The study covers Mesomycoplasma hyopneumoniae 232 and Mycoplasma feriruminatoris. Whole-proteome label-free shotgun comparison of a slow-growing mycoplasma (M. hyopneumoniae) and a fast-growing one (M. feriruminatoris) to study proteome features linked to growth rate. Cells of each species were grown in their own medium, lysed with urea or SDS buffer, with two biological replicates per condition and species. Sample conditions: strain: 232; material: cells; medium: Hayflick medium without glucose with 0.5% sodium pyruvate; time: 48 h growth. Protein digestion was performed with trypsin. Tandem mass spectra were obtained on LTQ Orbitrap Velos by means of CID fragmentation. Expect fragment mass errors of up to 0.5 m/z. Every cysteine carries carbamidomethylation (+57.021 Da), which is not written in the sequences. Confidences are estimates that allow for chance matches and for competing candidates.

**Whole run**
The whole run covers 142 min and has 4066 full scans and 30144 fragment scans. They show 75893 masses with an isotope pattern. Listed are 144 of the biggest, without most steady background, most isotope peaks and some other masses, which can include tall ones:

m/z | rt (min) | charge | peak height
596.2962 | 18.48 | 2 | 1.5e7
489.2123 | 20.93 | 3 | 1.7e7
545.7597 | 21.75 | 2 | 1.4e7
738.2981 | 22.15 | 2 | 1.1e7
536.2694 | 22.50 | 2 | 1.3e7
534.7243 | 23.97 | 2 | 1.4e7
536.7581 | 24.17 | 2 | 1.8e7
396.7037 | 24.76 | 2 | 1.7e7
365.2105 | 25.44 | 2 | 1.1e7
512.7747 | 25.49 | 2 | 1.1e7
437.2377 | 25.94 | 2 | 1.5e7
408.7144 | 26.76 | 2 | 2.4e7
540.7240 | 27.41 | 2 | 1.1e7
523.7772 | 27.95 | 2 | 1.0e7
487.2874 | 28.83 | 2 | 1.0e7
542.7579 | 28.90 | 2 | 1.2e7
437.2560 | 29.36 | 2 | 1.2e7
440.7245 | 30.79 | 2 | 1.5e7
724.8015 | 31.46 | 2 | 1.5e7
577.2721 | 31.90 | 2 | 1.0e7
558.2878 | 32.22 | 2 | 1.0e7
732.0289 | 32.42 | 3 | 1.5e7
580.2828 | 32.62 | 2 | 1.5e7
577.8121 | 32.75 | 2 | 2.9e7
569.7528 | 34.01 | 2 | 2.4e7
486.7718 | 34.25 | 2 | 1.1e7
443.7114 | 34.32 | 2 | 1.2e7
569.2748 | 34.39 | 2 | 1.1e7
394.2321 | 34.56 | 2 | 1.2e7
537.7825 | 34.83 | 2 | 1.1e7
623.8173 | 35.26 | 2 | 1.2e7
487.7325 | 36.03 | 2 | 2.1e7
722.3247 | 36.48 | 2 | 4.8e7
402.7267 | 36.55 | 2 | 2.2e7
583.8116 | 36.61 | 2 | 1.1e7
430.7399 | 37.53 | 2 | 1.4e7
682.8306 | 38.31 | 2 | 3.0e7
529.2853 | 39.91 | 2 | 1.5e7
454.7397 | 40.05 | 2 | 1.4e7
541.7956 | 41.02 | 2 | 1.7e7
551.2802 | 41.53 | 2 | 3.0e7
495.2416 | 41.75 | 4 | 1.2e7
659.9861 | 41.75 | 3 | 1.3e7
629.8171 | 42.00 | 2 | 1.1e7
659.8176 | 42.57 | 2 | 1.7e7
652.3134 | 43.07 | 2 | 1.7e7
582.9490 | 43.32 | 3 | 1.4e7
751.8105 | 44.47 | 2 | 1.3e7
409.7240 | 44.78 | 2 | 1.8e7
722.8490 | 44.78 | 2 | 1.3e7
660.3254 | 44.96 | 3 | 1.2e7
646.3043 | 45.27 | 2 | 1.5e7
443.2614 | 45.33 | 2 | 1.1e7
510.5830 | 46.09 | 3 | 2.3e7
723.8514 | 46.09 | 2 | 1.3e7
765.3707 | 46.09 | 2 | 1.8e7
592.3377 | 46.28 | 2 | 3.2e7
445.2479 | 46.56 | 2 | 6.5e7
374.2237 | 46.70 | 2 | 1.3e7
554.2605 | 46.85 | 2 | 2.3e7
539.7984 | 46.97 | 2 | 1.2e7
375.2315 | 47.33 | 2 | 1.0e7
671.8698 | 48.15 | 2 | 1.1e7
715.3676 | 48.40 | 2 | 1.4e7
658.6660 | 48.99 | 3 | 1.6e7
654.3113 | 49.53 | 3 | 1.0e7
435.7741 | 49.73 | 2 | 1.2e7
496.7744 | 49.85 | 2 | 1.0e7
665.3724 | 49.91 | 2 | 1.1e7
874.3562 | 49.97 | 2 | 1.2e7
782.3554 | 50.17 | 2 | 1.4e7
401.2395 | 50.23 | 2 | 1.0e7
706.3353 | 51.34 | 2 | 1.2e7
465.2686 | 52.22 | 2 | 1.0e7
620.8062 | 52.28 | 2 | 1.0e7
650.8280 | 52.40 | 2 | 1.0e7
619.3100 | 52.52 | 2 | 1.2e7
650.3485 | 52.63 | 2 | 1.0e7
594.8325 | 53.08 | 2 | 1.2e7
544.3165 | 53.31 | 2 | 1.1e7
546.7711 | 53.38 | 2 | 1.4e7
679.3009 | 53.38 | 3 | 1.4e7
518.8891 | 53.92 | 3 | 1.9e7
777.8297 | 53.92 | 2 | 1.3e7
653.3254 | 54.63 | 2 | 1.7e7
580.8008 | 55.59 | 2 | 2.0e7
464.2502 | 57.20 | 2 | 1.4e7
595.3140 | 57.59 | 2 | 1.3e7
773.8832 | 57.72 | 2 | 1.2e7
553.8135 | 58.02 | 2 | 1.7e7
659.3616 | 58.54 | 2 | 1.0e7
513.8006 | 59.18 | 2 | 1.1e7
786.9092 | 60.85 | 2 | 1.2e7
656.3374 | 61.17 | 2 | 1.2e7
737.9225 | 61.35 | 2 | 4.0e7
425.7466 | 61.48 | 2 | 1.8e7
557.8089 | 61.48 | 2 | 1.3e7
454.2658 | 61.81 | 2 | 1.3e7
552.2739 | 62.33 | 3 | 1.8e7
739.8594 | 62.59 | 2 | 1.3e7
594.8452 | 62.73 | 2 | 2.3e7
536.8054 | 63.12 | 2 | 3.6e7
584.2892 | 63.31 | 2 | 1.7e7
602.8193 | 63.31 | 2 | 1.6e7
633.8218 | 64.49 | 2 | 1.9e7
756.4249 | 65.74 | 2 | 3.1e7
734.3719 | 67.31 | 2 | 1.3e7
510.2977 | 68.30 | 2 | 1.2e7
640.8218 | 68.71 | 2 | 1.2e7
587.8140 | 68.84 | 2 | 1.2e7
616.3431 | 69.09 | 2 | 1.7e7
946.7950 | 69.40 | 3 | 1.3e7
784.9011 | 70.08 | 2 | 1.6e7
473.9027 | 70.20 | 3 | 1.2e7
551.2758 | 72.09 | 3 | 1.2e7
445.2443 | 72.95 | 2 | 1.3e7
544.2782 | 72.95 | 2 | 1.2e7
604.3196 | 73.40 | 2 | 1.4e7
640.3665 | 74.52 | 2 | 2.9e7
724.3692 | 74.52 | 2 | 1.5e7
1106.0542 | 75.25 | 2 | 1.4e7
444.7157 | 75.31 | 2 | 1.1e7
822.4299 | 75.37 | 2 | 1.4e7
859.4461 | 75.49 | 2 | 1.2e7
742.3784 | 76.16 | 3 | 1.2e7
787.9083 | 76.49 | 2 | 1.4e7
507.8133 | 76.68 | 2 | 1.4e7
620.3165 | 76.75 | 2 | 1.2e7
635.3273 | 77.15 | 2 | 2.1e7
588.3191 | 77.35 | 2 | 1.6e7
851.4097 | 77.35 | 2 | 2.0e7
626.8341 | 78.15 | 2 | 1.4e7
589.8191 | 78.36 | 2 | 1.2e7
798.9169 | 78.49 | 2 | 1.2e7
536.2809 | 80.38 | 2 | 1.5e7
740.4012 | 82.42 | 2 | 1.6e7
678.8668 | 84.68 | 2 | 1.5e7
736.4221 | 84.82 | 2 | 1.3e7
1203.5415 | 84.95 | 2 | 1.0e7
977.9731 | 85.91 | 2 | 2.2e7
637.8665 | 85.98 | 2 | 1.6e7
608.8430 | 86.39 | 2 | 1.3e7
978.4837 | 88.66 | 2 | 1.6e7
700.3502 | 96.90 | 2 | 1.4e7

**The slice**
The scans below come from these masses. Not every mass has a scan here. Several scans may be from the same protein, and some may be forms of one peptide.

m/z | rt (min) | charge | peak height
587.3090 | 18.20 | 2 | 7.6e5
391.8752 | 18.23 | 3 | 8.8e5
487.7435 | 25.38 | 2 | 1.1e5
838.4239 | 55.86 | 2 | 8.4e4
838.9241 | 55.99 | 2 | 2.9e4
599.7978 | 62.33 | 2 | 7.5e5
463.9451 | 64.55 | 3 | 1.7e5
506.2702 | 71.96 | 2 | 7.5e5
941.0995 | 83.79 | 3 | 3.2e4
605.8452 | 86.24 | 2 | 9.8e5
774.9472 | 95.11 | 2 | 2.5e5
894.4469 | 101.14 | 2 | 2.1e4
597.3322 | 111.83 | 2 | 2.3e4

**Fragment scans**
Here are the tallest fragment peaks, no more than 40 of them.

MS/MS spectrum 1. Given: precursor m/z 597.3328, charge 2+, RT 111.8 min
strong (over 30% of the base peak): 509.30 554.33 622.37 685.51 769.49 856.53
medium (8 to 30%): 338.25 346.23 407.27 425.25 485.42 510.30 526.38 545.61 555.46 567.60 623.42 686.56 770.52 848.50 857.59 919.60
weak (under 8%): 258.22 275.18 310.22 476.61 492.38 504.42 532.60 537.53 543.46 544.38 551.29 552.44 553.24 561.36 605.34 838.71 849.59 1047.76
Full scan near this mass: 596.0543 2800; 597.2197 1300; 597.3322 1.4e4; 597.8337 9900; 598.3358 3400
Putative peptide: [Gln->pyro-Glu]-QILSFLYAQK 99%
Peak labels: y2-NH3+ (258.22) | y2+ (275.18) | a3+ (310.22) | b3+ (338.25) | y3+ (346.23) | b4-H2O+ (407.27) | b4+ (425.25) | y8++ (485.42) | y4-NH3+ (492.38) | y4+ (509.30) | y4+ 13C (510.30) | a5+ (544.38) | b5-H2O+ (554.33) | b5-H2O+ 13C (555.46) | y5-NH3+ (605.34) | y5+ (622.37) | y5+ 13C (623.42) | b6+ (685.51) | b6+ 13C (686.56) | y6+ (769.49) | y6+ 13C (770.52) | b7+ (848.50) | b7+ 13C (849.59) | y7+ (856.53) | y7+ 13C (857.59) | b8+ (919.60) | b9+ (1047.76)

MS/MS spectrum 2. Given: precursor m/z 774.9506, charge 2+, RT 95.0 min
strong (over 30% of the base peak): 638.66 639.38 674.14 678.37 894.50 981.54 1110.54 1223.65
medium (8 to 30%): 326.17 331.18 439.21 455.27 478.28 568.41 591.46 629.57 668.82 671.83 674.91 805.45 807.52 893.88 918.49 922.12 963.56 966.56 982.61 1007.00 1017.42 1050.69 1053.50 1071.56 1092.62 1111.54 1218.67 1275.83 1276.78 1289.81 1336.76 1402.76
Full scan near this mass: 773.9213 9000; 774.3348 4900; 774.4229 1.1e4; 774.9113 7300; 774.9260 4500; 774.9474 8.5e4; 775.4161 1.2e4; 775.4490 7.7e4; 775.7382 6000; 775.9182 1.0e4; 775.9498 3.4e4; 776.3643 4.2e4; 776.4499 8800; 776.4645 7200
Putative peptide: VIIIESSESLFALK 99%
Peak labels: b3+ (326.17) | y3+ (331.18) | y4+ (478.28) | b5+ (568.41) | y5+ (591.46) | y12++ (668.82) | y6+ (678.37) | y7+ (807.52) | y8+ (894.50) | y9-H2O+ (963.56) | y9+ (981.54) | y9+ 13C (982.61) | b10-H2O+ (1053.50) | b10+ (1071.56) | y10-H2O+ (1092.62) | y10+ (1110.54) | y10+ 13C (1111.54) | b11+ (1218.67) | y11+ (1223.65) | b12+ (1289.81) | y12+ (1336.76) | b13+ (1402.76)

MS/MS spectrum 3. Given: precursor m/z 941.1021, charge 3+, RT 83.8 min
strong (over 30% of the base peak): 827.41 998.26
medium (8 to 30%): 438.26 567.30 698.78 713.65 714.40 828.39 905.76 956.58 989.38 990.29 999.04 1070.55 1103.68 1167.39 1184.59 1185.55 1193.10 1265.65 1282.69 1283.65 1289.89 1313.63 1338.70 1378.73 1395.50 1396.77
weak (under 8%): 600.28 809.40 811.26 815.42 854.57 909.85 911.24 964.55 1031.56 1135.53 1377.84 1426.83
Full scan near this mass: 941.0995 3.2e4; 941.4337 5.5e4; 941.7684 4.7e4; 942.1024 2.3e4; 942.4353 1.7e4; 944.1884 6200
Putative peptide: ILEDENSYNGFILENNEPYEYQK 99%
Peak labels: y3+ (438.26) | y4+ (567.30) | b5+ (600.28) | b12++ (698.78) | b6+ (714.40) | y6-H2O+ (809.40) | y6+ (827.41) | y6+ 13C (828.39) | y7+ (956.58) | b8+ (964.55) | b17++ (998.26) | y8+ (1070.55) | b10+ (1135.53) | y9+ (1184.59) | y9+ 13C (1185.55) | b11+ (1282.69) | b11+ 13C (1283.65) | y10+ (1313.63) | y11+ (1426.83)

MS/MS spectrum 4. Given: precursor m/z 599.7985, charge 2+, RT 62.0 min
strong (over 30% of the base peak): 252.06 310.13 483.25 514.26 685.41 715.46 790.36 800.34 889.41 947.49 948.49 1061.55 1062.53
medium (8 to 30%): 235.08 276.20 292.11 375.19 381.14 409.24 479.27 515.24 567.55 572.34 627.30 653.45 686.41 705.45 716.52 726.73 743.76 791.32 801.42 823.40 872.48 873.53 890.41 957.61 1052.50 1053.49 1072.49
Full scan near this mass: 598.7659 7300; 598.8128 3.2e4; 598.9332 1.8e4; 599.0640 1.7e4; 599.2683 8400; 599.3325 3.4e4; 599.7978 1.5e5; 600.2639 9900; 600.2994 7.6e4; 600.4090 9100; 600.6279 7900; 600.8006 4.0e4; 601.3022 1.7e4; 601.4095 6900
Putative peptide: HNFDLYVYK 99%
Peak labels: b2-NH3+ (235.08) | b2+ (252.06) | y2-H2O+ (292.11) | y2+ (310.13) | b3-H2O+ (381.14) | y3+ (409.24) | b4+ (514.26) | b4+ 13C (515.24) | y4+ (572.34) | b5+ (627.30) | y5+ (685.41) | y5+ 13C (686.41) | b6+ (790.36) | b6+ 13C (791.32) | y6+ (800.34) | y6+ 13C (801.42) | b7-NH3+ (872.48) | b7-NH3+ 13C (873.53) | b7+ (889.41) | b7+ 13C (890.41) | y7+ (947.49) | y7+ 13C (948.49) | b8+ (1052.50) | b8+ 13C (1053.49) | y8+ (1061.55) | y8+ 13C (1062.53)

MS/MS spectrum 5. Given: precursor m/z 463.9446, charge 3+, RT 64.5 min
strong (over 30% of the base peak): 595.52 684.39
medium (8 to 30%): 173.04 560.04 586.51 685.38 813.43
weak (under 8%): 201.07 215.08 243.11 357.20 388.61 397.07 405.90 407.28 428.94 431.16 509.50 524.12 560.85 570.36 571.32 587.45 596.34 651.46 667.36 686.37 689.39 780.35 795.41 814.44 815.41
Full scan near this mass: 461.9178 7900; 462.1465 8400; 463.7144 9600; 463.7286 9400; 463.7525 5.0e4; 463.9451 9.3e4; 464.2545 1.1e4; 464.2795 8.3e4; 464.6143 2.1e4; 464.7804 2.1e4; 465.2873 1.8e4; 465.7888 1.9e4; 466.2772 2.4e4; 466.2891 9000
Putative peptide: SLATSLILHGHIK 98%
Peak labels: a2+ (173.04) | b2+ (201.07) | y2-NH3+ (243.11) | y9++ (509.50) | y10++ (560.04) | y11-H2O++ (586.51) | y11++ (595.52)

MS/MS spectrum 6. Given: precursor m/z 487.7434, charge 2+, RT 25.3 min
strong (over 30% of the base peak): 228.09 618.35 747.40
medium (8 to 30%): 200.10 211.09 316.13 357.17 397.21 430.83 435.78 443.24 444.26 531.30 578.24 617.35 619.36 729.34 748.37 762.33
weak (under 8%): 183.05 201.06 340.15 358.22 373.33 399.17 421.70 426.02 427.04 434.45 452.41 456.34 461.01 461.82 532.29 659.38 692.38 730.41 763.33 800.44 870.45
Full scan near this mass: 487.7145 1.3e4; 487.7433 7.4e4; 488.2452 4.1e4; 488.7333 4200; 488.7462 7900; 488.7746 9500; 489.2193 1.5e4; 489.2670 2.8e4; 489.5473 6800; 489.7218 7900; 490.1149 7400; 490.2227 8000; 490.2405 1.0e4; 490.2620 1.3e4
Putative peptide: NLESSKPEA 99%
Peak labels: a2+ (200.10) | b2-NH3+ (211.09) | b2+ (228.09) | y3+ (316.13) | b3-NH3+ (340.15) | b3+ (357.17) | b3+ 13C (358.22) | y8-H2O++ (421.70) | y8++ (430.83) | b8++ (443.24) | y4+ or b4+ (444.26) | y5+ or b5+ (531.30) | y6+ (618.35) | y6+ 13C (619.36) | b6+ (659.38) | y7-H2O+ (729.34) | y7+ (747.40) | y7+ 13C (748.37)

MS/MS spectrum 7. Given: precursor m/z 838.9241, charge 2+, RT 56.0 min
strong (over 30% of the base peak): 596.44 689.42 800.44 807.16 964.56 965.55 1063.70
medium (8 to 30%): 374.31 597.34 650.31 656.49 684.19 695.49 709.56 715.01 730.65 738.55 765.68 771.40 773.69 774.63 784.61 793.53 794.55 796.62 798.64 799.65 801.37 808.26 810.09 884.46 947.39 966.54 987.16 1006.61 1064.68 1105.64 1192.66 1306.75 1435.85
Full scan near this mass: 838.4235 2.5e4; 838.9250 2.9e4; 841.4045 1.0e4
Putative peptide: QLQNEVFQNNSGGIK at M+1 95%
Peak labels: y4+ (374.31) | b5-NH3+ (596.44) | b5-NH3+ 13C (597.34) | y7+ (689.42) | b6-NH3+ (695.49) | y14++ (774.63) | y8-NH3+ (800.44) | y9+ (964.56) | y9+ 13C (965.55) | y10+ (1063.70) | y10+ 13C (1064.68) | y11+ (1192.66) | y12+ (1306.75)

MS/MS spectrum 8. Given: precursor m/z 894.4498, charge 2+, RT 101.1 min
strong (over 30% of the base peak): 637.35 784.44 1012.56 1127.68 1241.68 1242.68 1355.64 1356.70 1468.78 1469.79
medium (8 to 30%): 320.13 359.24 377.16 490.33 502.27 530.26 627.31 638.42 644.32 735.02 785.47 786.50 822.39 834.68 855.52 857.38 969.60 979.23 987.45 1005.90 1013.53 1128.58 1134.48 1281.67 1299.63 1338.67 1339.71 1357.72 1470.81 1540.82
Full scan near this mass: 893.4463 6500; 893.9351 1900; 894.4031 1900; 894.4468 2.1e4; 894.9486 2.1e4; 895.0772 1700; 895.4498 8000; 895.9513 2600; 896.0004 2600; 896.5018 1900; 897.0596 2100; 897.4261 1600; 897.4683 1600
Putative peptide: YGVLNNDDLFFLETK 99%
Peak labels: b3+ (320.13) | y3-H2O+ (359.24) | y3+ (377.16) | y4+ (490.33) | b5-NH3+ (530.26) | y5+ (637.35) | y5+ 13C (638.42) | b6-NH3+ (644.32) | y12++ (735.02) | y6+ (784.44) | y6+ 13C (785.47) | b9-NH3+ (987.45) | y8+ (1012.56) | y8+ 13C (1013.53) | y9+ (1127.68) | y9+ 13C (1128.58) | b10-NH3+ (1134.48) | y10+ (1241.68) | y10+ 13C (1242.68) | b11-NH3+ (1281.67) | y11-NH3+ (1338.67) | y11-NH3+ 13C (1339.71) | y11+ (1355.64) | y11+ 13C (1356.70) | y12+ (1468.78) | y12+ 13C (1469.79) | b13+ (1540.82)

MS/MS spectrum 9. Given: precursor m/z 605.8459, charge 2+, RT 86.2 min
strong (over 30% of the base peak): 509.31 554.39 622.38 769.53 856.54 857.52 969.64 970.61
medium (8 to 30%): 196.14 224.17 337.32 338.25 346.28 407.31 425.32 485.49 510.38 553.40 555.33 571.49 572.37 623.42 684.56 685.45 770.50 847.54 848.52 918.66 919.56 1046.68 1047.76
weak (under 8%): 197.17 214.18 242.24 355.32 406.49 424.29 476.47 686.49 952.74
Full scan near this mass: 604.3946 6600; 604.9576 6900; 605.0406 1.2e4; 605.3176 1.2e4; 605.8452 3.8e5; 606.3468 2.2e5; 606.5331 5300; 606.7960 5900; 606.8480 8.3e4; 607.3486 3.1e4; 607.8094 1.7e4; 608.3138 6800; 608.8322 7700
Relative to scan 1, the neutral mass is about 17.03 Da heavier. The peaks in common include that scan's y3+, y4+, y5+, y6+, y7+ and y8++. Moved by the same mass: that scan's b3+ to 355.32.
Putative peptide: QILSFLYAQK 99%
Peak labels: a2+ (214.18) | b2-H2O+ (224.17) | b2+ (242.24) | b3-H2O+ (337.32) | y3+ (346.28) | b3+ (355.32) | b4-H2O+ (424.29) | b4-NH3+ (425.32) | y8-H2O++ (476.47) | y8++ (485.49) | y4+ (509.31) | y4+ 13C (510.38) | b5-H2O+ (571.49) | b5-NH3+ (572.37) | y5+ (622.38) | y5+ 13C (623.42) | b6-H2O+ (684.56) | b6-NH3+ (685.45) | b6-NH3+ 13C (686.49) | y6+ (769.53) | y6+ 13C (770.50) | b7-H2O+ (847.54) | y7+ (856.54) | y7+ 13C (857.52) | b8-H2O+ (918.66) | y8+ (969.64) | y8+ 13C (970.61) | b9-H2O+ (1046.68)

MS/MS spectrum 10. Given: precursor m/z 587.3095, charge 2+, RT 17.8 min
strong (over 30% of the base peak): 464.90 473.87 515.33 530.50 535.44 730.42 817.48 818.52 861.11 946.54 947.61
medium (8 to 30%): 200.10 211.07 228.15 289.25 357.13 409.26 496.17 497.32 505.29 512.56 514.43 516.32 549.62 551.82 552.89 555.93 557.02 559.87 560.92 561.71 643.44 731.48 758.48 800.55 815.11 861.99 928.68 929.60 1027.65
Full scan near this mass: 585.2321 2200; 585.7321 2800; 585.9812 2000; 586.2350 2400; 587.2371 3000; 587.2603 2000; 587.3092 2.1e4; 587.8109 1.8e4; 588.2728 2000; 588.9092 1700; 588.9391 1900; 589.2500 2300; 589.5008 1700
Compared with scan 6, this peptide measures about 199.13 Da heavier. The peaks in common include scan 6's b2+ and b3+. Moved by the same mass, divided by the ion's charge: that scan's y3+ to 515.33 (y5+ here), y6+ to 817.48 (y8+ here), y7+ to 946.54 (y9+ here), y8++ to 530.50 (y10++ here).
Putative peptide: NLESSKPEAAK 99%
Peak labels: a2+ or y2-H2O+ (200.10) | b2-NH3+ (211.07) | b2+ (228.15) | y3+ (289.25) | b3+ (357.13) | y8++ (409.26) | y9++ (473.87) | y5+ (515.33) | y5+ 13C (516.32) | y10++ (530.50) | y6+ (643.44) | y7+ (730.42) | y7+ 13C (731.48) | y8+ (817.48) | y8+ 13C (818.52) | y9+ (946.54) | y9+ 13C (947.61) | b10+ (1027.65)

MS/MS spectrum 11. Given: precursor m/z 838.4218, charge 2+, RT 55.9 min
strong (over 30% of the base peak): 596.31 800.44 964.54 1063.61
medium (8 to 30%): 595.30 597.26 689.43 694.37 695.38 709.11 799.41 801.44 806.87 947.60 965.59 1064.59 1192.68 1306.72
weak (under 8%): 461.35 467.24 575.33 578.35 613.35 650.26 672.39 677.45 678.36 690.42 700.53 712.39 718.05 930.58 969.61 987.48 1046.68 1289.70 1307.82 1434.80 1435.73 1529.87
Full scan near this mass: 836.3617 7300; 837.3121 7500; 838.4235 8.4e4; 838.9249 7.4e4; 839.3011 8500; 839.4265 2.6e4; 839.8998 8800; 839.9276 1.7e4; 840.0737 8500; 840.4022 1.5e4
Putative peptide: QLQNEVFQNNSGGIK 99%
Peak labels: y5+ (461.35) | b4-NH3+ (467.24) | y6+ (575.33) | b5-H2O+ (595.30) | b5-NH3+ (596.31) | b5-NH3+ 13C (597.26) | b5+ (613.35) | y7-NH3+ (672.39) | y7+ (689.43) | y7+ 13C (690.42) | b6-H2O+ (694.37) | b6-NH3+ (695.38) | y13-H2O++ (709.11) | b6+ (712.39) | y13++ (718.05) | y8-H2O+ (799.41) | y8-NH3+ (800.44) | y8-NH3+ 13C (801.44) | y9-NH3+ (947.60) | y9+ (964.54) | y9+ 13C (965.59) | b8-H2O+ (969.61) | b8+ (987.48) | y10-NH3+ (1046.68) | y10+ (1063.61) | y10+ 13C (1064.59) | y11+ (1192.68) | y12-NH3+ (1289.70) | y12+ (1306.72) | y12+ 13C (1307.82) | y13+ (1434.80) | y13+ 13C (1435.73)

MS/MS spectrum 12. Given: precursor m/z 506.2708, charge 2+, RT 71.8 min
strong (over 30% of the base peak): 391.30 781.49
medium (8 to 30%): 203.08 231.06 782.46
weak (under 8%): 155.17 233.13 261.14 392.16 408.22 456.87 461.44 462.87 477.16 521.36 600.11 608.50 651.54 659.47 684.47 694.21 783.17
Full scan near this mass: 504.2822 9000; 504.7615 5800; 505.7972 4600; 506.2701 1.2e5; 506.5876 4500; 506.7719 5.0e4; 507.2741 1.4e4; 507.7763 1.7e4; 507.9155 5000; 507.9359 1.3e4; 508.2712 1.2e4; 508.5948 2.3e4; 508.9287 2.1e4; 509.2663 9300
Putative peptide: VMPYLFNK 98%
Peak labels: a2+ (203.08) | b2+ (231.06) | y2+ (261.14) | y6++ (391.30) | y3+ (408.22) | y7++ (456.87) | y4+ (521.36) | y6+ (781.49) | y6+ 13C (782.46)

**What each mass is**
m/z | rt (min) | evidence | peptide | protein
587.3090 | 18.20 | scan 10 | NLESSKPEAAK | mhp385
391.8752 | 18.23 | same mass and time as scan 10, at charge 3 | NLESSKPEAAK | mhp385
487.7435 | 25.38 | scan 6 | NLESSKPEA | mhp385
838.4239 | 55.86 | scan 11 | QLQNEVFQNNSGGIK | mhp693
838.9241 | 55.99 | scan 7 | QLQNEVFQNNSGGIK at M+1 | mhp693
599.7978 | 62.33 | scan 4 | HNFDLYVYK | mhp385
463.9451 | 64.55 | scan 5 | SLATSLILHGHIK | rplQ
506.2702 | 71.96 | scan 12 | VMPYLFNK | rplQ
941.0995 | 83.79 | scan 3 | ILEDENSYNGFILENNEPYEYQK | mhp693
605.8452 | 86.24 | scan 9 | QILSFLYAQK | rplQ
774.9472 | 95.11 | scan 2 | VIIIESSESLFALK | mhp385
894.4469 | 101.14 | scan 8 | YGVLNNDDLFFLETK | mhp693
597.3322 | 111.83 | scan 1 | [Gln->pyro-Glu]-QILSFLYAQK | rplQ

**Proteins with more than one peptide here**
- Scans 1, 5, 9 and 12: 3 peptides of Large ribosomal subunit protein bL17 (rplQ, Q601I8, Mesomycoplasma hyopneumoniae). These scans cover residues 21-33, 63-72 and 79-86 of its 120 residues.
- Scans 2, 4, 6 and 10: 4 peptides of Uncharacterized protein (mhp385, Q600R9, Mesomycoplasma hyopneumoniae). These scans cover residues 900-910, 953-961 and 975-988 of its 988 residues.
- Scans 3, 7, 8 and 11: 3 peptides of DUF2357 domain-containing protein (mhp693, Q5ZZL5, Mesomycoplasma hyopneumoniae). These scans cover residues 51-73, 464-478 and 585-599 of its 637 residues.